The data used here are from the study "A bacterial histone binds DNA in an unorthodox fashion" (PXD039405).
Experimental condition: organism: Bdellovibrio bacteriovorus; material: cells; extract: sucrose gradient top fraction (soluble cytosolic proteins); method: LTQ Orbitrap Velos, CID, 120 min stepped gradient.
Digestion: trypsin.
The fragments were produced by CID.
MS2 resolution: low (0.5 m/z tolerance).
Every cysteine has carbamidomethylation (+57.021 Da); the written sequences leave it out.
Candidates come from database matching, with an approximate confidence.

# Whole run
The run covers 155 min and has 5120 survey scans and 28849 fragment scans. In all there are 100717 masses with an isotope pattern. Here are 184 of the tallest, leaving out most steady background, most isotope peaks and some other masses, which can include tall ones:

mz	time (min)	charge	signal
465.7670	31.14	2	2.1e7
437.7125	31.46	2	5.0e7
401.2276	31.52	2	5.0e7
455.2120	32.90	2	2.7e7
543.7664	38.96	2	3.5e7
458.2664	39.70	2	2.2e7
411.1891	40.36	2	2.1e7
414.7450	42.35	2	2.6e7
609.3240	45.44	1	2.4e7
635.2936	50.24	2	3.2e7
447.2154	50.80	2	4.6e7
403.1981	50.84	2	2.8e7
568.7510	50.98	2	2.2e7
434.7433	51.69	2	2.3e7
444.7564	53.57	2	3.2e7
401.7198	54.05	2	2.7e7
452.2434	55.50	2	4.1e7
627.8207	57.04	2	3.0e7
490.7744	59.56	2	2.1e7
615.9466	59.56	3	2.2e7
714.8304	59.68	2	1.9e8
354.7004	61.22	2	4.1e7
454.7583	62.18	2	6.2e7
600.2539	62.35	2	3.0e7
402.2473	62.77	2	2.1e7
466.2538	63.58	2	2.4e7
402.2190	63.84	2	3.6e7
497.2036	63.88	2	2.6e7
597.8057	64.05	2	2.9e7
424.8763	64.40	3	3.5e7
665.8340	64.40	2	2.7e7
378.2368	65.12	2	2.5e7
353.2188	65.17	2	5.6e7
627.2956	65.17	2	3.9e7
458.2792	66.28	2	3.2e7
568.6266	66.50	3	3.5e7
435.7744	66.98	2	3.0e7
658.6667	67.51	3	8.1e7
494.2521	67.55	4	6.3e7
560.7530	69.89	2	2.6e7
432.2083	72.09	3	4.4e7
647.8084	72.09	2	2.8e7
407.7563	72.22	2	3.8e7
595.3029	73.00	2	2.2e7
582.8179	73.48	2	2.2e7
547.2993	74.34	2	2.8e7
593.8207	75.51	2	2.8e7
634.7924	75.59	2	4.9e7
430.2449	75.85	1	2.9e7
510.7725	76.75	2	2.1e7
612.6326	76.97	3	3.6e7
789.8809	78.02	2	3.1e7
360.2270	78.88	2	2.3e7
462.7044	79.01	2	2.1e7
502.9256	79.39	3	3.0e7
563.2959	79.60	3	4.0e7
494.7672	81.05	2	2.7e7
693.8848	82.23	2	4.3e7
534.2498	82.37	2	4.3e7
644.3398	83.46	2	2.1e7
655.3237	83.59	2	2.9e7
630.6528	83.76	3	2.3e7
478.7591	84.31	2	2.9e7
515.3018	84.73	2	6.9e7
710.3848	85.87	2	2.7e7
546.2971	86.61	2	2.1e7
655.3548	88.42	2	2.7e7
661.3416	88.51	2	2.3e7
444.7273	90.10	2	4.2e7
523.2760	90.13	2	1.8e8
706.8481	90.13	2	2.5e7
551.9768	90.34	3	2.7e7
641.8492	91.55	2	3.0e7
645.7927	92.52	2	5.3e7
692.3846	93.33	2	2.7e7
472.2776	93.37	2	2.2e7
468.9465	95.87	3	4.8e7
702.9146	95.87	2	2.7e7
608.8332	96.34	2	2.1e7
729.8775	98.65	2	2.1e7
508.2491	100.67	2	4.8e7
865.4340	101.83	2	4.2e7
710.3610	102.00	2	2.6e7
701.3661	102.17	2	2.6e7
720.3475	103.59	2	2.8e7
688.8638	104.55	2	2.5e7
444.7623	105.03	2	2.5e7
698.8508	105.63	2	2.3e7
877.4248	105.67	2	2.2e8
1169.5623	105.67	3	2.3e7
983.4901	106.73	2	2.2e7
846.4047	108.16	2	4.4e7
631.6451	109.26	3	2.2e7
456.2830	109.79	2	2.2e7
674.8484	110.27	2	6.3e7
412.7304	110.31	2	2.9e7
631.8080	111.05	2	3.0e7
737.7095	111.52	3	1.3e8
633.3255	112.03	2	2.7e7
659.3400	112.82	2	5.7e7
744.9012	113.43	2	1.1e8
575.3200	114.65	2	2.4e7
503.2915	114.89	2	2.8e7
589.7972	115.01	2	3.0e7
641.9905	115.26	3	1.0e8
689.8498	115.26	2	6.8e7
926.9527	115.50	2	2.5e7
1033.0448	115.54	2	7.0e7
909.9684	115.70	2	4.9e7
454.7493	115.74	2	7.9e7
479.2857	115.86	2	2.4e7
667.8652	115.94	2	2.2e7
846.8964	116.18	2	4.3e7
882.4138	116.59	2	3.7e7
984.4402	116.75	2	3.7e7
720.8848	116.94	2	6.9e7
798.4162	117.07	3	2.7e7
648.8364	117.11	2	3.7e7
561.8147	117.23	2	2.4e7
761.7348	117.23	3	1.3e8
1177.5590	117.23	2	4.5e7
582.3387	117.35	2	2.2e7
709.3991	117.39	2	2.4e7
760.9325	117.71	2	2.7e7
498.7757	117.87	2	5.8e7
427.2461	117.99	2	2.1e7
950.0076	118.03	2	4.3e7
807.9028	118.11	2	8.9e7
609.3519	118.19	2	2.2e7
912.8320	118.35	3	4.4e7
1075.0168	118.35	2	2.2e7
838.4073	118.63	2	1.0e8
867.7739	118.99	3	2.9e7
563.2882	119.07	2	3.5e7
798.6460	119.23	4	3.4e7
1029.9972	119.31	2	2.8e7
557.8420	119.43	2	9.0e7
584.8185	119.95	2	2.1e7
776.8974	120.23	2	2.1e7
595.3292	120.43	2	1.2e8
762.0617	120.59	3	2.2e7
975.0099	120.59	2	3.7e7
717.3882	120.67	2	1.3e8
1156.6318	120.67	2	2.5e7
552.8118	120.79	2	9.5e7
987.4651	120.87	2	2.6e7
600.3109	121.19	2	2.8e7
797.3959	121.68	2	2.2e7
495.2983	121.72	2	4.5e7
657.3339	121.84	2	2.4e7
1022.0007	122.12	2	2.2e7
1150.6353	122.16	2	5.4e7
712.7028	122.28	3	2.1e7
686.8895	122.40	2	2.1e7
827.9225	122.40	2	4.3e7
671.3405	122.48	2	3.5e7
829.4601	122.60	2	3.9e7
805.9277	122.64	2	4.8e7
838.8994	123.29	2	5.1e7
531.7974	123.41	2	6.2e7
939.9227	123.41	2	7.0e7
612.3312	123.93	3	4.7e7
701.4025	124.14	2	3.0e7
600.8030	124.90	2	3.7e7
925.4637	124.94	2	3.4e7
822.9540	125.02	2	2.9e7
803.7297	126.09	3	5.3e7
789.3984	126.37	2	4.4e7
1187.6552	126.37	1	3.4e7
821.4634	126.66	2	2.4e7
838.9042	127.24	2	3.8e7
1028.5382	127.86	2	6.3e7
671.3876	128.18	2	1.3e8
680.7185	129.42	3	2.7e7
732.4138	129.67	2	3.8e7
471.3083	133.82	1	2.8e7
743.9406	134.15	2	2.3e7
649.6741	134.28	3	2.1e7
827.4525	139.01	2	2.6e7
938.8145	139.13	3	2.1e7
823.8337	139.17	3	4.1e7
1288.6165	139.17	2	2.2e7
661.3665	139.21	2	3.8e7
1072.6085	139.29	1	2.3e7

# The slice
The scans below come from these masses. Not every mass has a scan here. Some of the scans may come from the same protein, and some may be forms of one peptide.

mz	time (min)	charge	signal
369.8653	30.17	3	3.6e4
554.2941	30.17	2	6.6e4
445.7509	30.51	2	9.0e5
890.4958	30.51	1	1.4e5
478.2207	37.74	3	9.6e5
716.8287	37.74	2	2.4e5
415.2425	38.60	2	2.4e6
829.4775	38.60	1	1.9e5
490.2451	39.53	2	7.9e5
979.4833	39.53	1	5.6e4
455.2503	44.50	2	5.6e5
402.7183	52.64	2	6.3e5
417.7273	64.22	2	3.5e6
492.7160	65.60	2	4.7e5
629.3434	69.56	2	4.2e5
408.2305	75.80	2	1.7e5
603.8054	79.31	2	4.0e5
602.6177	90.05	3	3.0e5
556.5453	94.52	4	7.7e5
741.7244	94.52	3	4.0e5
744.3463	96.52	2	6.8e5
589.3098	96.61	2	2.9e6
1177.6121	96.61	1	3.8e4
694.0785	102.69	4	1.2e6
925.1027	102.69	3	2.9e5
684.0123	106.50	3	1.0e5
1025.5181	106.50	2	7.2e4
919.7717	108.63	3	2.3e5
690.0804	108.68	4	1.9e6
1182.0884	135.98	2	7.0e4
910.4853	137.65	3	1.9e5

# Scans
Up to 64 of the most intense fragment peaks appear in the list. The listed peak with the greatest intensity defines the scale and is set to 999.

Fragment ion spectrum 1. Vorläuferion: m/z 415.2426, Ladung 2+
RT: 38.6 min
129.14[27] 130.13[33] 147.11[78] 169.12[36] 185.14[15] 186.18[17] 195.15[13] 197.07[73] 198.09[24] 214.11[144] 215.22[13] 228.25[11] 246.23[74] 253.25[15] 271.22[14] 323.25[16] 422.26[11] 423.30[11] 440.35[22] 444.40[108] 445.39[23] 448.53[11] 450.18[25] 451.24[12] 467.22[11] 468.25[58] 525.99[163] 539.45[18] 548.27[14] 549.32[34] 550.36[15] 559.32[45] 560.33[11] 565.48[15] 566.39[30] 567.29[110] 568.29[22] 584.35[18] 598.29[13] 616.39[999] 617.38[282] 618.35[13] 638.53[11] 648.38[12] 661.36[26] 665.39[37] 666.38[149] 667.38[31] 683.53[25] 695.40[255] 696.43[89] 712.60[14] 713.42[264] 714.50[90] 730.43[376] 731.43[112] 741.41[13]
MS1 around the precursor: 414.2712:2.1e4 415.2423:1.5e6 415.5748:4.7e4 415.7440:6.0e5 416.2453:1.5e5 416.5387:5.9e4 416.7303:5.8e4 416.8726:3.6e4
Fragment ions:
147.11	y1 +K
246.23	y2 +V
444.40	y4 +VV
559.32	y5 +D
616.39	y6 +G
730.43	y7 +N
214.11	b2 +VN
683.53	b7
129.14	y1-H2O
130.13	y1-NH3
713.42	y7-NH3
197.07	b2-NH3
468.25	b5-NH3
566.39	b6-H2O
567.29	b6-NH3
665.39	b7-H2O
666.38	b7-NH3
445.39	y4+i
560.33	y5+i
568.29	b6-NH3+i
617.38	y6+i
667.38	b7-NH3+i
714.50	y7-NH3+i
731.43	y7+i
Interpretation: VNGDVVVK (0.99)
From: MaoC family protein (maoC, Q6MPS9)

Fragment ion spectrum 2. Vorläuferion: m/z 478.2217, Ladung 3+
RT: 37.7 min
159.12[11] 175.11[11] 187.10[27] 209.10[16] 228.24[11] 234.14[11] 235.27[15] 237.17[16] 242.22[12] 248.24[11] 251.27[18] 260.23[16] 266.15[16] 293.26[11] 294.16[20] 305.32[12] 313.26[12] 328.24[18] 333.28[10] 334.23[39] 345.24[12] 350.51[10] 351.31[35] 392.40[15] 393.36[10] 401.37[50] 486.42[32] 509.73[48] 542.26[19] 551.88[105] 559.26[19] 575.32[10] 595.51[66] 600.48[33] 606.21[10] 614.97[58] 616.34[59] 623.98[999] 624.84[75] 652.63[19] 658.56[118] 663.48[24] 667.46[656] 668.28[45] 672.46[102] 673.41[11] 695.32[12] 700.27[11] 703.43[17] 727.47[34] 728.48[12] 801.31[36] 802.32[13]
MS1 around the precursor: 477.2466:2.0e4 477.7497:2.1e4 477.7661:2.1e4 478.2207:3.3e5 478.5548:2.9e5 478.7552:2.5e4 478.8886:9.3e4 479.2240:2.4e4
Fragment ions:
801.31	y7
401.37	y7²⁺
486.42	y9²⁺ +AV
551.88	y10²⁺ +M
595.51	y11²⁺ +S
623.98	y12²⁺ +G
667.46	y13²⁺ +S
187.10	b2 +VS
614.97	y12-H2O²⁺
658.56	y13-H2O²⁺
802.32	y7+i
Interpretation: VSGSMAVTDDHSAR (0.99)
From: Lipopolysaccharide biosynthesis protein (rffA, Q6MLY2)

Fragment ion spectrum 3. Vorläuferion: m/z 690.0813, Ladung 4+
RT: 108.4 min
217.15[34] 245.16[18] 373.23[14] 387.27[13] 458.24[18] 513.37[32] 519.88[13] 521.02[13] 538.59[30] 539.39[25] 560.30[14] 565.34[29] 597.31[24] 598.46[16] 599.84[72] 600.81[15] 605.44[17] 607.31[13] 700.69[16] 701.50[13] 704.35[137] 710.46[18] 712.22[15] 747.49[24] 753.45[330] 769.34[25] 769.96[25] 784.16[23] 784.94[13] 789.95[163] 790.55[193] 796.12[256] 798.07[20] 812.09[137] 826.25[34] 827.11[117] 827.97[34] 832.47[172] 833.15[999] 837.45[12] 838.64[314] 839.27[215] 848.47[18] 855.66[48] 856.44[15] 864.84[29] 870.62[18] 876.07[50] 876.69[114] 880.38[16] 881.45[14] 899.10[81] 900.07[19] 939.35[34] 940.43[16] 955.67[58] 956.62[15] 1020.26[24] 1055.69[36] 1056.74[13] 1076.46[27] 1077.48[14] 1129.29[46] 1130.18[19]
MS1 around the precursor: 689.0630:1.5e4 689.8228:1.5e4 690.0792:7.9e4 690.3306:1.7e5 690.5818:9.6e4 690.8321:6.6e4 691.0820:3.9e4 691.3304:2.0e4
Fragment ions:
597.31	y5
826.25	y7 +ND
939.35	y8 +L
1076.46	y9 +H
769.34	y13²⁺
513.37	y13³⁺
827.11	y14²⁺ +D
855.66	y15²⁺ +G
899.10	y16²⁺ +S
599.84	y16³⁺
955.67	y17²⁺ +L
1020.26	y18²⁺ +E
1055.69	y19²⁺ +A
704.35	y19³⁺
1129.29	y20²⁺ +F
753.45	y20³⁺
796.12	y21³⁺ +Q
838.64	y22³⁺ +Q
789.95	y21-H2O³⁺
832.47	b15-H2O²⁺ or y22-H2O³⁺
940.43	y8+i
1077.48	y9+i
Interpretation: MIQQFAELSGDHNPIHLNDEYASK (0.99)
From: MaoC family protein (maoC, Q6MPS9)

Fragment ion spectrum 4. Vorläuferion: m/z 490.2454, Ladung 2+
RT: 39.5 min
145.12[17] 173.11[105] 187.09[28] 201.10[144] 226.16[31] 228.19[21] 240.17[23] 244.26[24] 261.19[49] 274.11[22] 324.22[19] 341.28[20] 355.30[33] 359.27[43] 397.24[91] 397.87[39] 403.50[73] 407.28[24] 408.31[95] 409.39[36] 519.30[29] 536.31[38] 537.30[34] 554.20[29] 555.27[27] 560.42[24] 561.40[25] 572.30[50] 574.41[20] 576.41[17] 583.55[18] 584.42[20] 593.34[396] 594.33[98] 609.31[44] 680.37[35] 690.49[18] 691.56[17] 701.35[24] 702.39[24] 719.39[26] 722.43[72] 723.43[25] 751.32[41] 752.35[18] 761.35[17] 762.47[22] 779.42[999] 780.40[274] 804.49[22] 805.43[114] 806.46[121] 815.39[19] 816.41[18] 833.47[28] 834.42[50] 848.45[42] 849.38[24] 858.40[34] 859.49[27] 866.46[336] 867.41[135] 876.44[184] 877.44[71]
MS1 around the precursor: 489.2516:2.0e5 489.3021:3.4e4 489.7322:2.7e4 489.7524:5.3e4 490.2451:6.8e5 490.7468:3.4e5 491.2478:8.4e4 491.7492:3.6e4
Fragment ions:
261.19	y2 +NK
408.31	y3 +F
536.31	y4 +Q
593.34	y5 +G
722.43	y6 +E
779.42	y7 +G
866.46	y8 +S
201.10	b2 +LS
572.30	b6
719.39	b7 +F
833.47	b8 +N
244.26	y2-NH3
519.30	y4-NH3
761.35	y7-H2O
762.47	y7-NH3
848.45	y8-H2O
240.17	b3-H2O
554.20	b6-H2O
701.35	b7-H2O
702.39	b7-NH3
815.39	b8-H2O
173.11	a2
359.27	a4
805.43	a8
409.39	y3+i
594.33	y5+i
723.43	y6+i
780.40	y7+i
867.41	y8+i
Interpretation: LSGEGQFNK (0.99)
From: Lipopolysaccharide biosynthesis protein (rffA, Q6MLY2)

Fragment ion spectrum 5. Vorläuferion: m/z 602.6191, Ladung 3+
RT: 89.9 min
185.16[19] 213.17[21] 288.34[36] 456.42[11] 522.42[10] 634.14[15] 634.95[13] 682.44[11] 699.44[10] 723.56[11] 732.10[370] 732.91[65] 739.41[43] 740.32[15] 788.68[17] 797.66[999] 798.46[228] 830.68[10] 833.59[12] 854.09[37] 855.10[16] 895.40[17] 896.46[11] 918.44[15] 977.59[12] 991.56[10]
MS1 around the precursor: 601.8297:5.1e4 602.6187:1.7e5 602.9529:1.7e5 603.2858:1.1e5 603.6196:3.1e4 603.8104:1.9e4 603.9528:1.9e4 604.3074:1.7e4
Fragment ions:
739.41	y6
732.10	y13²⁺
797.66	y14²⁺ +M
854.09	y15²⁺ +I
213.17	b2 +VI
740.32	y6+i
Interpretation: VIMPVHYAGVGCEMDK (0.99)
From: Lipopolysaccharide biosynthesis protein (rffA, Q6MLY2)

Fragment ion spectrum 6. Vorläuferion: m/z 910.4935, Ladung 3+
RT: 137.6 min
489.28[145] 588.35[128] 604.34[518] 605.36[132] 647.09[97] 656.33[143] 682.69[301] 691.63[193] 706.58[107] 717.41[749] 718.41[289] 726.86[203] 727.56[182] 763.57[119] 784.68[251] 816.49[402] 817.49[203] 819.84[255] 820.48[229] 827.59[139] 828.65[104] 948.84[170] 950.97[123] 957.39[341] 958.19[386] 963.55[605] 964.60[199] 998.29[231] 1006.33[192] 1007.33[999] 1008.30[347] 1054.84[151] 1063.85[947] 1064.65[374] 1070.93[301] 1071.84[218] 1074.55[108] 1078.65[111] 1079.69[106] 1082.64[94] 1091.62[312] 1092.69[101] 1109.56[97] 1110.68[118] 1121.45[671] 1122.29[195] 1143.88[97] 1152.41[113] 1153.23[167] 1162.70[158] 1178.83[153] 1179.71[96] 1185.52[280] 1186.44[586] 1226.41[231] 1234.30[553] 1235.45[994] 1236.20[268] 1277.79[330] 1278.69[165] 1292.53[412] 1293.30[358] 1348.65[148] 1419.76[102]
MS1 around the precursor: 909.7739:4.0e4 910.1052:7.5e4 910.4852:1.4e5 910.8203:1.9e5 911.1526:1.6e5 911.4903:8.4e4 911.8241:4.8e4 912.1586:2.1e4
Fragment ions:
489.28	y4
604.34	y5 +D
717.41	y6 +L
816.49	y7 +V
963.55	y8 +F
1091.62	y9 +Q
1162.70	y10 +A
1277.79	y11 +D
1348.65	y12 +A
1419.76	y13 +A
706.58	b6
1078.65	b9 +WAD
691.63	b12²⁺ +MTA
726.86	b13²⁺ +A
784.68	b14²⁺ +D
819.84	b15²⁺ +A
957.39	b17²⁺ +QF
1007.33	b18²⁺ +V
1063.85	b19²⁺ +L
1121.45	b20²⁺ +D
1185.52	b21²⁺ +E
1235.45	b22²⁺ +V
1292.53	b23²⁺ +N
1074.55	y9-NH3
998.29	b18-H2O²⁺
1054.84	b19-H2O²⁺
1226.41	b22-H2O²⁺
718.41	y6+i
817.49	y7+i
964.60	y8+i
1092.69	y9+i
1278.69	y11+i
Interpretation: LLRLPLWADMTAADAQFVLDEVNK (0.90)
From: Lipopolysaccharide biosynthesis protein (rffA, Q6MLY2)

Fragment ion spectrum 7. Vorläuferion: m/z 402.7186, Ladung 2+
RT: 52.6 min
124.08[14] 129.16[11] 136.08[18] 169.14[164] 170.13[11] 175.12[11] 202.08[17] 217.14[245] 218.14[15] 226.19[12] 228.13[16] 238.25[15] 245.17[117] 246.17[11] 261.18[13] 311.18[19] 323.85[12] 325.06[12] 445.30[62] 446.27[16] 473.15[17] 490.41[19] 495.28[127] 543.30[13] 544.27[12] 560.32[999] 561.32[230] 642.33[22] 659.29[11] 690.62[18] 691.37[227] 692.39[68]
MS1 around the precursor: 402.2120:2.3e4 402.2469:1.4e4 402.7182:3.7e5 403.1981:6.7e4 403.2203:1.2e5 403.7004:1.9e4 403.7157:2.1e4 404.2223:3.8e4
Fragment ions:
560.32	y5
691.37	y6 +M
245.17	b2 +IM
217.14	a2
561.32	y5+i
692.39	y6+i
Interpretation: IMDLANK (0.99)
From: Lipopolysaccharide biosynthesis protein (rffA, Q6MLY2)

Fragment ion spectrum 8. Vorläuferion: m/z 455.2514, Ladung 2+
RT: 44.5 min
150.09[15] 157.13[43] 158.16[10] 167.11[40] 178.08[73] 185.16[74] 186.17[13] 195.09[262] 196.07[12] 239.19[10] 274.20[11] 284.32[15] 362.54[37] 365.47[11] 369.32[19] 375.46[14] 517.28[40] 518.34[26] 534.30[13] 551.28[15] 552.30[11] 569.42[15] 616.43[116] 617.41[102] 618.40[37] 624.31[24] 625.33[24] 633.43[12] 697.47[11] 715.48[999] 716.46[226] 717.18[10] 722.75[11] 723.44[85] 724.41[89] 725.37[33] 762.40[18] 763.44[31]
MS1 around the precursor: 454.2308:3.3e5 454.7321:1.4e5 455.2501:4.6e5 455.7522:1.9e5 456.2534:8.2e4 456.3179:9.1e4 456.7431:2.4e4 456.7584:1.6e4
Fragment ions:
715.48	y6
195.09	b2 +GH
763.44	b7
178.08	b2-NH3
167.11	a2
716.46	y6+i
Interpretation: GHPWTLAK (0.95)
From: Fumarylacetoacetase-like C-terminal domain-containing protein (Bd1253, Q6MNK0)

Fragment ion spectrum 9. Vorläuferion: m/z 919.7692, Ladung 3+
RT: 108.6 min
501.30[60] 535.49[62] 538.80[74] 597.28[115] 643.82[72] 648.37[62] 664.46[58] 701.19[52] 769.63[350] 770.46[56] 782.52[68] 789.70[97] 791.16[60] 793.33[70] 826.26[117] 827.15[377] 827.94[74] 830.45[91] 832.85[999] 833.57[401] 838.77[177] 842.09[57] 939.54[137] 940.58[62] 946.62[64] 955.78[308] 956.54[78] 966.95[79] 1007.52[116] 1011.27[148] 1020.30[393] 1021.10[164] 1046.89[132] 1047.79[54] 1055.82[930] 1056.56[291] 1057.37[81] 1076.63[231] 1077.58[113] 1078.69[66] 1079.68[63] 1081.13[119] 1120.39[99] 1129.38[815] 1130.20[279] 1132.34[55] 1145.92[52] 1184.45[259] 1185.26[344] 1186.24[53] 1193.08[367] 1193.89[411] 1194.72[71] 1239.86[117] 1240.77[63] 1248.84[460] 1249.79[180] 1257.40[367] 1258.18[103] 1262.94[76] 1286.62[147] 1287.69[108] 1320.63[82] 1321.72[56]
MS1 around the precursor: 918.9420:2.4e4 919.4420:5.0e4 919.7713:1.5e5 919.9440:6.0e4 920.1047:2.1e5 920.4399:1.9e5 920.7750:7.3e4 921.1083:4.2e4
Same neutral mass as scan 3, at another charge and at about the same time. Shared peaks include scan 3's y9, y13²⁺, y14²⁺, y17²⁺, y18²⁺, y19²⁺, y20²⁺ and y22³⁺.
Fragment ions:
597.28	y5
826.26	y7 +ND
939.54	y8 +L
1076.63	y9 +H
538.80	y9²⁺
1286.62	y11 +PI
769.63	y13²⁺ +HN
827.15	y14²⁺ +D
955.78	y17²⁺ +LSG
1020.30	y18²⁺ +E
1055.82	y19²⁺ +A
1129.38	y20²⁺ +F
1193.08	y21²⁺ +Q
1257.40	y22²⁺ +Q
838.77	y22³⁺
501.30	b4
648.37	b5 +F
1081.13	b19²⁺
1145.92	b20²⁺ +E
1262.94	b22²⁺ +YA
1011.27	y18-H2O²⁺
830.45	b7-H2O
940.58	y8+i
1077.58	y9+i
1287.69	y11+i
Interpretation: MIQQFAELSGDHNPIHLNDEYASK (0.99)
From: MaoC family protein (maoC, Q6MPS9)

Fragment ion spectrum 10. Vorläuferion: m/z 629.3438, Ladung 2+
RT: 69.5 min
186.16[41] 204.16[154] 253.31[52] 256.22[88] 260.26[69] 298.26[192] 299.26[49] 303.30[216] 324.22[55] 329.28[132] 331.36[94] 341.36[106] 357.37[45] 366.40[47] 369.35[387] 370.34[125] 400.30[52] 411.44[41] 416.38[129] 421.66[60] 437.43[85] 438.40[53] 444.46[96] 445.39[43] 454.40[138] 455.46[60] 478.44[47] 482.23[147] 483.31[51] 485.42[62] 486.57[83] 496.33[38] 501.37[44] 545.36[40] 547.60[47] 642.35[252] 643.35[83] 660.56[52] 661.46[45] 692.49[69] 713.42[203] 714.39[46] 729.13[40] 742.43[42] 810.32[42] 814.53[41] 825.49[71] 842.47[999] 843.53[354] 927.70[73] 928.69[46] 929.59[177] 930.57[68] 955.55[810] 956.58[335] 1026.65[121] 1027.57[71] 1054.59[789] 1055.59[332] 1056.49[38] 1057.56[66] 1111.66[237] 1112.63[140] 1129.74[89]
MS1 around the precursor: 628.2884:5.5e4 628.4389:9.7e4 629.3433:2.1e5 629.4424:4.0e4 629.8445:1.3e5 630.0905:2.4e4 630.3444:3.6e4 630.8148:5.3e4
Fragment ions:
204.16	y2 +GK
303.30	y3 +V
416.38	y4 +I
545.36	y5 +E
929.59	y9
329.28	b3 +RGD
400.30	b4 +A
642.35	b6 +LE
713.42	b7 +A
842.47	b8 +E
955.55	b9 +I
1054.59	b10 +V
1111.66	b11 +G
496.33	b5-NH3
825.49	b8-NH3
485.42	a5
814.53	a8
1026.65	y10-H2O or a10
643.35	b6+i
714.39	b7+i
843.53	b8+i
930.57	y9+i
956.58	b9+i
1055.59	b10+i
1112.63	b11+i
Interpretation: RGDALEAEIVGK (0.99)
From: Fumarylacetoacetase-like C-terminal domain-containing protein (Bd1253, Q6MNK0)

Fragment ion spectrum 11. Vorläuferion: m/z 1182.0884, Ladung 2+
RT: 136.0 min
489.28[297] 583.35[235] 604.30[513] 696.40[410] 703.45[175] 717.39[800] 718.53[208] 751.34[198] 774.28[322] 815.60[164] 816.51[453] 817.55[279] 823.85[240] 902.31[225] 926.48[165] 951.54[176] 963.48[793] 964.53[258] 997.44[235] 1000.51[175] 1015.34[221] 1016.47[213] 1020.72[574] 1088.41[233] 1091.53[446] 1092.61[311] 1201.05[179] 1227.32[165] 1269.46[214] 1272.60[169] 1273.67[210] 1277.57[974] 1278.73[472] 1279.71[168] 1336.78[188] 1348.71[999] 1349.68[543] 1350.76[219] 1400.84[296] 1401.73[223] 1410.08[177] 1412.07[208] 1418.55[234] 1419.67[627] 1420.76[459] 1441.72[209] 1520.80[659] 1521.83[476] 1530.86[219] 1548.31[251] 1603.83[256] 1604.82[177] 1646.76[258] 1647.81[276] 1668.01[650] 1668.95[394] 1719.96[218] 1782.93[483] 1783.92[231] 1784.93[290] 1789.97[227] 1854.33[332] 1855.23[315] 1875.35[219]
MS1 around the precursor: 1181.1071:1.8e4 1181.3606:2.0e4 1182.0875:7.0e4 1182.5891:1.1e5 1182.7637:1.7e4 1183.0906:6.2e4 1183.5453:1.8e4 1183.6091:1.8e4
Relative to scan 6, this peptide measures about 366.30 Da lighter. Shared peaks include scan 6's y5, y6, y7, y8, y9, y11, y12 and y13.
Fragment ions:
489.28	y4
604.30	y5 +D
717.39	y6 +L
816.51	y7 +V
963.48	y8 +F
1091.53	y9 +Q
1277.57	y11 +DA
1348.71	y12 +A
1419.67	y13 +A
1520.80	y14 +T
1668.01	y15 +M(+15.99)
1782.93	y16 +D
1020.72	y18²⁺ +WA
696.40	b6
1015.34	b9 +M(+15.99)TA
1272.60	b12 +ADA
1400.84	b13 +Q
1646.76	b15 +FV
926.48	b8-H2O
997.44	b9-H2O
1530.86	b14-NH3
718.53	y6+i
817.55	y7+i
964.53	y8+i
1092.61	y9+i
1278.73	y11+i
1349.68	y12+i
1401.73	b13+i
1420.76	y13+i
1521.83	y14+i
1647.81	b15+i
1668.95	y15+i
1783.92	y16+i
Interpretation: LPLWADM(+15.99)TAADAQFVLDEVNK (0.99)
From: Lipopolysaccharide biosynthesis protein (rffA, Q6MLY2)

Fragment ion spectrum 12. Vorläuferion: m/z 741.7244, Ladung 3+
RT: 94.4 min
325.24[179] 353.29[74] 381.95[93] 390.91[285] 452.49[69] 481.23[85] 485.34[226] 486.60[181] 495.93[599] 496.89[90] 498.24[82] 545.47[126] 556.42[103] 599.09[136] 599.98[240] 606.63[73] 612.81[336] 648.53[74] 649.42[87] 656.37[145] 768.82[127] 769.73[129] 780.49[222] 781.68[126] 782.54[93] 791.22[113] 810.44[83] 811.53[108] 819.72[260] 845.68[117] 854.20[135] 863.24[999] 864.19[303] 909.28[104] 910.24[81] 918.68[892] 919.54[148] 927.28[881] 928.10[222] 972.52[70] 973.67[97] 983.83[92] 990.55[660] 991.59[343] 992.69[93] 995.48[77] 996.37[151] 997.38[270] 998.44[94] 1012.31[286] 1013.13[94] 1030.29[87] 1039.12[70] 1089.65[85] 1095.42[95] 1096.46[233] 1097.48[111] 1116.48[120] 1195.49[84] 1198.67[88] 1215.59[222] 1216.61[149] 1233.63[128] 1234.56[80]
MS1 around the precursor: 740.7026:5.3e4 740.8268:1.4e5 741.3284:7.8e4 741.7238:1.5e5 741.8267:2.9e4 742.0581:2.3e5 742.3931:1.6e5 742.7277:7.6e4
Fragment ions:
485.34	y5
556.42	y6 +A
780.49	y8 +HS
390.91	y8²⁺
990.55	y10 +PL
495.93	y10²⁺
1089.65	y11 +V
545.47	y11²⁺
768.82	y14²⁺ +FHY
819.72	y15²⁺ +T
863.24	y16²⁺ +S
927.28	y17²⁺ +Q
983.83	y18²⁺ +I
1012.31	y19²⁺ +G
1233.63	b11
791.22	b14²⁺ +PLH
918.68	b17²⁺ +SAP
612.81	b17³⁺
972.52	y10-H2O
353.29	b4-H2O
481.23	b5-H2O
781.68	y8+i
991.59	y10+i
1234.56	b11+i
Interpretation: EAGIQSTFHYVPLHSAPAGLK (0.99)
From: Lipopolysaccharide biosynthesis protein (rffA, Q6MLY2)

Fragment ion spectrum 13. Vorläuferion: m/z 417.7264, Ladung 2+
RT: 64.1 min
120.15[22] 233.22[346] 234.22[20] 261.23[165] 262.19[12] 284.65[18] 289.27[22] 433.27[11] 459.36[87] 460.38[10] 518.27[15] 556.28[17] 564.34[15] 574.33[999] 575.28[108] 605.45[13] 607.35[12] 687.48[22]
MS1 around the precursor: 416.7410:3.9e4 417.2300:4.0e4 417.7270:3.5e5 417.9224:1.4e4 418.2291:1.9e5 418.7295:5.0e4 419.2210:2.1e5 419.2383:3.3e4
Fragment ions:
289.27	y2 +NR
459.36	y4 +GI
574.33	y5 +D
687.48	y6 +I
261.23	b2 +FI
433.27	b4 +DG
233.22	a2
460.38	y4+i
575.28	y5+i
Interpretation: FIDGINR (0.90)

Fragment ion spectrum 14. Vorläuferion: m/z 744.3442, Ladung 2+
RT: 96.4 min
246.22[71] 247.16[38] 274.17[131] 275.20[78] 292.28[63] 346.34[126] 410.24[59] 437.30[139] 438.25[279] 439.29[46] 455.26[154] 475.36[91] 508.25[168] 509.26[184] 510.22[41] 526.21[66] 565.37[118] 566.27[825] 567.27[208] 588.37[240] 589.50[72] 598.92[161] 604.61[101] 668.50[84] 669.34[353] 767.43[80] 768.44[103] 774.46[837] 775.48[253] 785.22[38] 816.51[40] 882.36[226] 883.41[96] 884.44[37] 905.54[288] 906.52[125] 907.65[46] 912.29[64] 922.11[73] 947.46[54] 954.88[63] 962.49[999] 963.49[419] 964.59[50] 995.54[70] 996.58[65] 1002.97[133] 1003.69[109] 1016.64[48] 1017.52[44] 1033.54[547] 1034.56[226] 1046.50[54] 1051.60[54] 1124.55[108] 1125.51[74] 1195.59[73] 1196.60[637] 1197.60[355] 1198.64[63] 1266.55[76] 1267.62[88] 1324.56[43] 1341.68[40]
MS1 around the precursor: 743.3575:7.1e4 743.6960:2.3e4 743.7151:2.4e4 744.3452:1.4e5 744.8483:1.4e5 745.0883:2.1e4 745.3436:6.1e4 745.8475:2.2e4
Fragment ions:
346.34	y4
475.36	y5 +E
588.37	y6 +L
774.46	y8 +AD
905.54	y9 +M
962.49	y10 +G
1033.54	y11 +A
1196.60	y12 +Y
598.92	y12²⁺
292.28	b2 +QY
455.26	b3 +Y
526.21	b4 +A
1016.64	y11-NH3
274.17	b2-H2O
437.30	b3-H2O
438.25	b3-NH3
508.25	b4-H2O
509.26	b4-NH3
565.37	b5-H2O
566.27	b5-NH3
767.43	b7-H2O
768.44	b7-NH3
882.36	b8-H2O
995.54	b9-H2O
1124.55	b10-H2O
1195.59	b11-H2O
1266.55	b12-H2O
1267.62	b12-NH3
1324.56	b13-NH3
439.29	b3-NH3+i
510.22	b4-NH3+i
567.27	b5-NH3+i
589.50	y6+i
775.48	y8+i
906.52	y9+i
963.49	y10+i
1034.56	y11+i
1197.60	y12+i
Interpretation: QYYAGMADLEAAGK (0.99)
From: Lipopolysaccharide biosynthesis protein (rffA, Q6MLY2)

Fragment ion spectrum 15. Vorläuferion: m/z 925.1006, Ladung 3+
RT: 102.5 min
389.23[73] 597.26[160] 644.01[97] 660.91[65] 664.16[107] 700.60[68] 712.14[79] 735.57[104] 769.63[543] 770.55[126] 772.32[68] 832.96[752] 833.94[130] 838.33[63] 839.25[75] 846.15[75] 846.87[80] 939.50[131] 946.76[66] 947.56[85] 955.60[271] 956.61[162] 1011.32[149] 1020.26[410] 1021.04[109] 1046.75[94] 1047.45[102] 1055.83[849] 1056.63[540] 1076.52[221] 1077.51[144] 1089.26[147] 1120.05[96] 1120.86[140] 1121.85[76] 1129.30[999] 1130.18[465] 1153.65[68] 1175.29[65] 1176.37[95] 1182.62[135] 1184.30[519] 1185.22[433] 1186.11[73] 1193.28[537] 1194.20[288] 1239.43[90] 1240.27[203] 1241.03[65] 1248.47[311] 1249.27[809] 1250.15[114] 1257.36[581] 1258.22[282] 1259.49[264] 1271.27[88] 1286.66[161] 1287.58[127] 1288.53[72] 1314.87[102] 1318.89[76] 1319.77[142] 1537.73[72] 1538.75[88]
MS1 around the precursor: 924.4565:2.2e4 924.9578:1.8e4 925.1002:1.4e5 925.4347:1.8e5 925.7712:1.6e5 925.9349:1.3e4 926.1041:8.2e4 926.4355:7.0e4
Against scan 3, the neutral mass is about 15.98 Da heavier. Shared peaks include scan 3's y5, y8, y9, y13²⁺, y17²⁺, y18²⁺, y19²⁺ and y20²⁺.
Fragment ions:
597.26	y5
712.14	y6 +D
939.50	y8 +LN
1076.52	y9 +H
1286.66	y11 +PI
644.01	y11²⁺
1537.73	y13 +HN
769.63	y13²⁺
955.60	y17²⁺
1020.26	y18²⁺ +E
1055.83	y19²⁺ +A
1129.30	y20²⁺ +F
1193.28	y21²⁺ +Q
1257.36	y22²⁺ +Q
389.23	b3 +M(+15.99)IQ
664.16	b5 +QF
1089.26	b19²⁺
1153.65	b20²⁺ +E
1120.05	y20-H2O²⁺
1184.30	y21-H2O²⁺
1047.45	b9-NH3
735.57	b13-H2O²⁺ or b6
1077.51	y9+i
1287.58	y11+i
Interpretation: M(+15.99)IQQFAELSGDHNPIHLNDEYASK (0.99)
From: MaoC family protein (maoC, Q6MPS9)

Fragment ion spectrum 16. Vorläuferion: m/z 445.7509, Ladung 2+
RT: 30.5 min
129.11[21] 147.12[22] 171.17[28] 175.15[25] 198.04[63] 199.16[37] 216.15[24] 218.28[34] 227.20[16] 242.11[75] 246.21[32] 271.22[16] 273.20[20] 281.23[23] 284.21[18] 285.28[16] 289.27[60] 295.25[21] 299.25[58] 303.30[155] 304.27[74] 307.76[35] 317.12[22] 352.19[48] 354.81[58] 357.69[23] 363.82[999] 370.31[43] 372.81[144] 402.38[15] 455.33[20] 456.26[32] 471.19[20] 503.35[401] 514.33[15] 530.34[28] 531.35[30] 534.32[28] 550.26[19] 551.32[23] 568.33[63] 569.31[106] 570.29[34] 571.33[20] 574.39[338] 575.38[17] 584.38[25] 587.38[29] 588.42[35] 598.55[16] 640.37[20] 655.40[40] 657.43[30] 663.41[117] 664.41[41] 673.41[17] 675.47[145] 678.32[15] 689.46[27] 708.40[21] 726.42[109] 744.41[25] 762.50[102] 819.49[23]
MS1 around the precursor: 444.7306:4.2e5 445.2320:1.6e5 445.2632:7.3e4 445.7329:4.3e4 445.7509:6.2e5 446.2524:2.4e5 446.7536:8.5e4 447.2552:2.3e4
Fragment ions:
147.12	y1 +K
218.28	y2 +A
402.38	y4 +LA
503.35	y5 +T
574.39	y6 +A
675.47	y7 +T
762.50	y8 +S
819.49	y9 +G
129.11	b2 +AG
216.15	b3 +S
317.12	b4 +T
673.41	b8
744.41	b9 +A
657.43	y7-H2O
372.81	y8-H2O²⁺
198.04	b3-H2O
299.25	b4-H2O
370.31	b5-H2O
471.19	b6-H2O
584.38	b7-H2O
655.40	b8-H2O
726.42	b9-H2O
575.38	y6+i
Interpretation: AGSTATLAAK (0.99)
From: Fumarylacetoacetase-like C-terminal domain-containing protein (Bd1253, Q6MNK0)

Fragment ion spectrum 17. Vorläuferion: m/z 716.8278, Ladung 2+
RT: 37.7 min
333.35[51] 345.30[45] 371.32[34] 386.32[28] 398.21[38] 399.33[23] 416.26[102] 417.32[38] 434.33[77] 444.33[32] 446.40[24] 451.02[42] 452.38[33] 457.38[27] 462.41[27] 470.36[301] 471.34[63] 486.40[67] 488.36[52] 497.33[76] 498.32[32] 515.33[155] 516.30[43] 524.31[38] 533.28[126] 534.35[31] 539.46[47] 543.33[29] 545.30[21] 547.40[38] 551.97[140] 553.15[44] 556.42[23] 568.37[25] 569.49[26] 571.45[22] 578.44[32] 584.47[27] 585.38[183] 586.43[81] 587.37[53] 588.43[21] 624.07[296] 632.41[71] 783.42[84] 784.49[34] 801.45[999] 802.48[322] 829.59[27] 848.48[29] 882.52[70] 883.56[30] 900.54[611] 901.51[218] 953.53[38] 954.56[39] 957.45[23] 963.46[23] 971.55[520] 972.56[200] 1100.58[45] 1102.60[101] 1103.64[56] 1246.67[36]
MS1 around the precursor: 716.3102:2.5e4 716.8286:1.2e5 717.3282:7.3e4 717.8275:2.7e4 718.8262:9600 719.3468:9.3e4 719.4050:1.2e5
The same neutral mass as scan 2, at another charge and at about the same time. The peaks in common include that scan's y7, y9²⁺, y10²⁺ and y12²⁺.
Fragment ions:
333.35	y3 +SAR
470.36	y4 +H
585.38	y5 +D
801.45	y7 +TD
900.54	y8 +V
971.55	y9 +A
486.40	y9²⁺
1102.60	y10 +M
551.97	y10²⁺
1246.67	y12 +GS
624.07	y12²⁺
462.41	b5
533.28	b6 +A
632.41	b7 +V
848.48	b9 +TD
963.46	b10 +D
1100.58	b11 +H
452.38	y4-H2O
568.37	y5-NH3
783.42	y7-H2O
882.52	y8-H2O
953.53	y9-H2O
954.56	y9-NH3
444.33	b5-H2O
515.33	b6-H2O
434.33	a5
471.34	y4+i
516.30	b6-H2O+i
534.35	b6+i
586.43	y5+i
802.48	y7+i
901.51	y8+i
972.56	y9+i
1103.64	y10+i
Interpretation: VSGSMAVTDDHSAR (0.99)
From: Lipopolysaccharide biosynthesis protein (rffA, Q6MLY2)

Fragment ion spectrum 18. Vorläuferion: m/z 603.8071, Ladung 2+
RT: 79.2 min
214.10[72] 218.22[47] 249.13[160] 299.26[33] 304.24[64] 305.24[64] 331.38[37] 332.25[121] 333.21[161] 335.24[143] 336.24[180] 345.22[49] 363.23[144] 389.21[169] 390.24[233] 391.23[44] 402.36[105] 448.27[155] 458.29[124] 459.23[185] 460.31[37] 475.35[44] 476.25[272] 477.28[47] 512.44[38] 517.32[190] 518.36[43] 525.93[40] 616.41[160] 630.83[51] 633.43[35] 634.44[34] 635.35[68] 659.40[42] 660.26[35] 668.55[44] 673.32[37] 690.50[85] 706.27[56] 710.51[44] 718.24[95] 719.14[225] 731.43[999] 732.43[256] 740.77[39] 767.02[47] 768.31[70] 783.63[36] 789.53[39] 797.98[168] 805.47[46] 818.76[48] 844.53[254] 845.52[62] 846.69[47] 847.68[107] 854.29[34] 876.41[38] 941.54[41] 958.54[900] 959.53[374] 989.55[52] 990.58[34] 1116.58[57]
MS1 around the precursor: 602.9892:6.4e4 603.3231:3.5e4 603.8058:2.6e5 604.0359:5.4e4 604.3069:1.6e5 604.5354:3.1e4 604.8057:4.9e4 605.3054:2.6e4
Fragment ions:
218.22	y2 +AK
331.38	y3 +I
402.36	y4 +A
517.32	y5 +D
616.41	y6 +V
731.43	y7 +D
844.53	y8 +I
958.54	y9 +N
249.13	b2 +TM(+15.99)
363.23	b3 +N
476.25	b4 +I
690.50	b6 +DV
805.47	b7 +D
876.41	b8 +A
989.55	b9 +I
941.54	y9-NH3
345.22	b3-H2O
458.29	b4-H2O
459.23	b4-NH3
673.32	b6-NH3
335.24	a3
448.27	a4
460.31	b4-NH3+i
477.28	b4+i
518.36	y5+i
732.43	y7+i
845.52	y8+i
959.53	y9+i
990.58	b9+i
Interpretation: TM(+15.99)NIDVDAIAK (0.99)
From: Lipopolysaccharide biosynthesis protein (rffA, Q6MLY2)

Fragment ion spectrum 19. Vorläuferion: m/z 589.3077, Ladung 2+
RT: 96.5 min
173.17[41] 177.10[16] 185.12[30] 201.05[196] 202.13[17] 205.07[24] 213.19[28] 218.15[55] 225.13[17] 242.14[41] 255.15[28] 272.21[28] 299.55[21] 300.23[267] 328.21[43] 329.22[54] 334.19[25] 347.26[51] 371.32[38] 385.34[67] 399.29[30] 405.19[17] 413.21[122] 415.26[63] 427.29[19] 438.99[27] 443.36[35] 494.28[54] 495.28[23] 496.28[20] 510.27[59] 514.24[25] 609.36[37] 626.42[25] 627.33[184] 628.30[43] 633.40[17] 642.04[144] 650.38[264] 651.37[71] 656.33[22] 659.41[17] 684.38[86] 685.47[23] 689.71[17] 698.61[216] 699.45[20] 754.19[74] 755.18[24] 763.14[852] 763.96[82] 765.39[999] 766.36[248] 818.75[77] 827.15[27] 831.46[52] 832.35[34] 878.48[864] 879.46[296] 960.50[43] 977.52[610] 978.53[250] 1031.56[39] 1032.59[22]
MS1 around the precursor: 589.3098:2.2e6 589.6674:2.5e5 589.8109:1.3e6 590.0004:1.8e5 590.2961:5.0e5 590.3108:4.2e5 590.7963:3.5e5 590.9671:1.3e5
Fragment ions:
218.15	y2 +AK
347.26	y3 +E
494.28	y4 +F
650.38	y6 +VG
765.39	y7 +D
878.48	y8 +I
977.52	y9 +V
201.05	b2 +AE
300.23	b3 +V
413.21	b4 +I
627.33	b6 +DV
684.38	b7 +G
831.46	b8 +F
1031.56	b10 +EA
329.22	y3-H2O
510.27	b5-H2O
609.36	b6-H2O
173.17	a2
272.21	a3
385.34	a4
656.33	a7
495.28	y4+i
628.30	b6+i
651.37	y6+i
685.47	b7+i
766.36	y7+i
832.35	b8+i
879.46	y8+i
978.53	y9+i
1032.59	b10+i
Interpretation: AEVIDVGFEAK (0.99)
From: MaoC family protein (maoC, Q6MPS9)

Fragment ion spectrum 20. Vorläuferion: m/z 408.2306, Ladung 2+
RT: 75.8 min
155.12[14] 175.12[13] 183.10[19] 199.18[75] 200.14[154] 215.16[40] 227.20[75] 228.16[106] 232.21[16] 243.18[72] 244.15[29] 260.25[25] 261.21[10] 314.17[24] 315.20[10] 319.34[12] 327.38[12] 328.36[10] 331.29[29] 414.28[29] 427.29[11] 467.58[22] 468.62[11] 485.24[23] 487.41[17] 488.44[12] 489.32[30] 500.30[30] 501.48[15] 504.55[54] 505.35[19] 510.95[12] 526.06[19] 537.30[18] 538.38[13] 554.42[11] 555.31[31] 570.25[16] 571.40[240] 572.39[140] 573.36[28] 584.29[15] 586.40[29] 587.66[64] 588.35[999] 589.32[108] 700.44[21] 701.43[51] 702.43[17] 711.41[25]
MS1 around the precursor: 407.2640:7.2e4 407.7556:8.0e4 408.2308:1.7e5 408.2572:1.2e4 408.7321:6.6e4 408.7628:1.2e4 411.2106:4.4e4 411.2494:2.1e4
Fragment ions:
331.29	y3 +VGR
588.35	y5 +WA
701.43	y6 +I
228.16	b2 +NI
414.28	b3 +W
485.24	b4 +A
215.16	y2-NH3
314.17	y3-NH3
571.40	y5-NH3
200.14	a2
589.32	y5+i
702.43	y6+i
Interpretation: NIWAVGR (0.99)
From: Fumarylacetoacetase-like C-terminal domain-containing protein (Bd1253, Q6MNK0)

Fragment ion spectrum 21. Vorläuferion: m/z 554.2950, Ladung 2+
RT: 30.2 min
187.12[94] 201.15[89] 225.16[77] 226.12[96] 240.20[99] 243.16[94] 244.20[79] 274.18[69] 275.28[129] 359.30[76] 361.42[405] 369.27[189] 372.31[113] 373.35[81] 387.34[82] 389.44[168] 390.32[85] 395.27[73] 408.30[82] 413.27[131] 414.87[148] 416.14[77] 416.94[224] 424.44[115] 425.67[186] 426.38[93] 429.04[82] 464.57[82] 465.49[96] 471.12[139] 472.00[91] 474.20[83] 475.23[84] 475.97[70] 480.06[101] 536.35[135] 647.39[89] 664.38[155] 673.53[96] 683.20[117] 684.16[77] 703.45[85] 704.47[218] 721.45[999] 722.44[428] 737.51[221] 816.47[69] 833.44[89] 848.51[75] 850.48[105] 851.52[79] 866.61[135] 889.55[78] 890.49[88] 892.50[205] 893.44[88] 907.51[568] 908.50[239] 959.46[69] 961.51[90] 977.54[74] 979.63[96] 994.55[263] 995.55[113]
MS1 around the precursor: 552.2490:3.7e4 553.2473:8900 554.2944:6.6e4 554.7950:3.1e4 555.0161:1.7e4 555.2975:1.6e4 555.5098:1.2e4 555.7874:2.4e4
Against scan 4, the neutral mass is about 128.10 Da heavier. Recurring here: that scan's b2 and b8. Shifted by that mass: that scan's y2 to 389.44 (y3 here), y3 to 536.35 (y4 here), y4 to 664.38 (y5 here), y5 to 721.45 (y6 here), y6 to 850.48 (y7 here).
Fragment ions:
275.28	y2 +KK
389.44	y3 +N
536.35	y4 +F
664.38	y5 +Q
721.45	y6 +G
361.42	y6²⁺
850.48	y7 +E
907.51	y8 +G
994.55	y9 +S
201.15	b2 +LS
387.34	b4 +GE
833.44	b8
961.51	b9 +K
372.31	y3-NH3
647.39	y5-NH3
889.55	y8-H2O
890.49	y8-NH3
977.54	y9-NH3
240.20	b3-H2O
369.27	b4-H2O
816.47	b8-NH3
359.30	a4
722.44	y6+i
908.50	y8+i
995.55	y9+i
Interpretation: LSGEGQFNKK (0.99)
From: Lipopolysaccharide biosynthesis protein (rffA, Q6MLY2)

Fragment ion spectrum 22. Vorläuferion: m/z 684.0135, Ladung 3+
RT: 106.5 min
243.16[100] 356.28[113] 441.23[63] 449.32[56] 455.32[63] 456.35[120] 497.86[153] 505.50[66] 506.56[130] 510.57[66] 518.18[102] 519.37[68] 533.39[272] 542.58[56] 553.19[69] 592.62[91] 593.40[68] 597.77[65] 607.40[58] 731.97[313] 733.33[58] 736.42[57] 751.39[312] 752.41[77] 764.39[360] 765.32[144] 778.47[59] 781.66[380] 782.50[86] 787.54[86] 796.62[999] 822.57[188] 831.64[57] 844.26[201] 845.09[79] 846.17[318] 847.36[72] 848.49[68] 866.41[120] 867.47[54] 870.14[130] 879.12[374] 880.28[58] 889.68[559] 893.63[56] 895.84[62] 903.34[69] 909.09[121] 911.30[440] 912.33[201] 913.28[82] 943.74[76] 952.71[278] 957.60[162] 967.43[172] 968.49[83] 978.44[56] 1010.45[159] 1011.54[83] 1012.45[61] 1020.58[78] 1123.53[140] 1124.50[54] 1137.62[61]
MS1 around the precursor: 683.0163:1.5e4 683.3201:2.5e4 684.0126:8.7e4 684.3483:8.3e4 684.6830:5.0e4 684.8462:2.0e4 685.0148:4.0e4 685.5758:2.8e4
Fragment ions:
607.40	y5
751.39	y7 +GS
866.41	y8 +D
967.43	y9 +T
764.39	b7
456.35	b8²⁺ +F
506.56	b9²⁺ +T
592.62	b11²⁺ +AT
822.57	b16²⁺
879.12	b17²⁺ +L
952.71	b18²⁺ +F
733.33	y7-H2O
497.86	b9-H2O²⁺
533.39	b10-H2O²⁺
870.14	b17-H2O²⁺
736.42	a7
752.41	y7+i
765.32	b7+i
867.47	y8+i
968.49	y9+i
Interpretation: HIQNATVFTATDGSEALFK (0.99)
From: Cyclic AMP receptor protein,catabolite gene activator (Bd3056, Q6MIU2)

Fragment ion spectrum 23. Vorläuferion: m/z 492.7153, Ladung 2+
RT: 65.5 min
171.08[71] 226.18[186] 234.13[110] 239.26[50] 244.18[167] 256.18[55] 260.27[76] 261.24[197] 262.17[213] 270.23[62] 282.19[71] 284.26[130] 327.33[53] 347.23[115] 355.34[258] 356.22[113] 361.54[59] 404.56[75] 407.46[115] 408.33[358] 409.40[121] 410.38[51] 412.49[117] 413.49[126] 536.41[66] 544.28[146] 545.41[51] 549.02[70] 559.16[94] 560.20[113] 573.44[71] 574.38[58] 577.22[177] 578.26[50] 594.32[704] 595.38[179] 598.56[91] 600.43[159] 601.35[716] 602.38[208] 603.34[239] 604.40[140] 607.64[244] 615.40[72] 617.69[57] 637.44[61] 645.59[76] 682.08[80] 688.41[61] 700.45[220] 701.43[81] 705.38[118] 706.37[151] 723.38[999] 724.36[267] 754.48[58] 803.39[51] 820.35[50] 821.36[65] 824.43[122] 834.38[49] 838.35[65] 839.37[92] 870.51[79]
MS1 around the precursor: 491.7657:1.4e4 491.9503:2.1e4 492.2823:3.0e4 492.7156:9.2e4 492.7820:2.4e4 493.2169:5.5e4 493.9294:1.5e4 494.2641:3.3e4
Fragment ions:
261.24	y2 +NK
408.33	y3 +F
594.32	y4 +W
723.38	y5 +E
824.43	y6 +T
262.17	b2 +CT
577.22	b4 +EW
838.35	b6 +FN
705.38	y5-H2O
559.16	b4-H2O
820.35	b6-H2O
821.36	b6-NH3
234.13	a2
244.18	y2-NH3 or b2-H2O
706.37	y5-NH3 or b5-H2O
409.40	y3+i
578.26	b4+i
595.38	y4+i
Interpretation: CTEWFNK (0.99)
From: Lipopolysaccharide biosynthesis protein (rffA, Q6MLY2)

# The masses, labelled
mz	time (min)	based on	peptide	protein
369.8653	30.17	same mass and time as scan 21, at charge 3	LSGEGQFNKK	rffA
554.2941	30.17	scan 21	LSGEGQFNKK	rffA
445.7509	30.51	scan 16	AGSTATLAAK	Fumarylacetoacetase-like C-terminal domain-containing protein (Q6MNK0)
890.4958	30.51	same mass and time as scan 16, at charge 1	AGSTATLAAK	Fumarylacetoacetase-like C-terminal domain-containing protein (Q6MNK0)
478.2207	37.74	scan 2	VSGSMAVTDDHSAR	rffA
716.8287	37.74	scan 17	VSGSMAVTDDHSAR	rffA
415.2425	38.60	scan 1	VNGDVVVK	maoC
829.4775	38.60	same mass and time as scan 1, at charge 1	VNGDVVVK	maoC
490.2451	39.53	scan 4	LSGEGQFNK	rffA
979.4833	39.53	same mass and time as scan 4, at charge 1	LSGEGQFNK	rffA
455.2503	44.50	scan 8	GHPWTLAK	Fumarylacetoacetase-like C-terminal domain-containing protein (Q6MNK0)
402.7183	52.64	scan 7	IMDLANK	rffA
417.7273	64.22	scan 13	FIDGINR	-
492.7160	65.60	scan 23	CTEWFNK	rffA
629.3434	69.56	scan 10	RGDALEAEIVGK	Fumarylacetoacetase-like C-terminal domain-containing protein (Q6MNK0)
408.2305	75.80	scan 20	NIWAVGR	Fumarylacetoacetase-like C-terminal domain-containing protein (Q6MNK0)
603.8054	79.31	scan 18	TM(+15.99)NIDVDAIAK	rffA
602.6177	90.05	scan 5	VIMPVHYAGVGCEMDK	rffA
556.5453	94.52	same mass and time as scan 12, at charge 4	EAGIQSTFHYVPLHSAPAGLK	rffA
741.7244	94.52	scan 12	EAGIQSTFHYVPLHSAPAGLK	rffA
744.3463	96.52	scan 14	QYYAGMADLEAAGK	rffA
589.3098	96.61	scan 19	AEVIDVGFEAK	maoC
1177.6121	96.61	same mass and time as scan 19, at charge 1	AEVIDVGFEAK	maoC
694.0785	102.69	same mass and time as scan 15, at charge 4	M(+15.99)IQQFAELSGDHNPIHLNDEYASK	maoC
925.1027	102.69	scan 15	M(+15.99)IQQFAELSGDHNPIHLNDEYASK	maoC
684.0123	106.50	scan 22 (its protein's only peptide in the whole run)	HIQNATVFTATDGSEALFK	Cyclic AMP receptor protein,catabolite gene activator (Q6MIU2) (rests on one peptide)
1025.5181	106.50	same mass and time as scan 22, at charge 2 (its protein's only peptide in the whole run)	HIQNATVFTATDGSEALFK	Cyclic AMP receptor protein,catabolite gene activator (Q6MIU2) (rests on one peptide)
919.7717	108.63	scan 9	MIQQFAELSGDHNPIHLNDEYASK	maoC
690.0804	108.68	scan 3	MIQQFAELSGDHNPIHLNDEYASK	maoC
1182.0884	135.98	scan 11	LPLWADM(+15.99)TAADAQFVLDEVNK	rffA
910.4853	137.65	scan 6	LLRLPLWADMTAADAQFVLDEVNK	rffA

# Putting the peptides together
- Scans 1, 3, 9, 15 and 19: 3 peptides of MaoC family protein (maoC, Q6MPS9). These scans cover residues 2-12, 21-44 and 117-124 of its 139 residues.
- Scans 2, 4, 5, 6, 7, 11, 12, 14, 17, 18, 21 and 23: 11 peptides of Lipopolysaccharide biosynthesis protein (rffA, Q6MLY2). These scans cover residues 27-43, 105-115, 123-145, 263-276, 312-332 and 336-373 of its 378 residues.
- Scans 8, 10, 16 and 20: 4 peptides of Fumarylacetoacetase-like C-terminal domain-containing protein (Bd1253, Q6MNK0). These scans cover residues 4-10, 33-42, 91-98 and 176-187 of its 195 residues.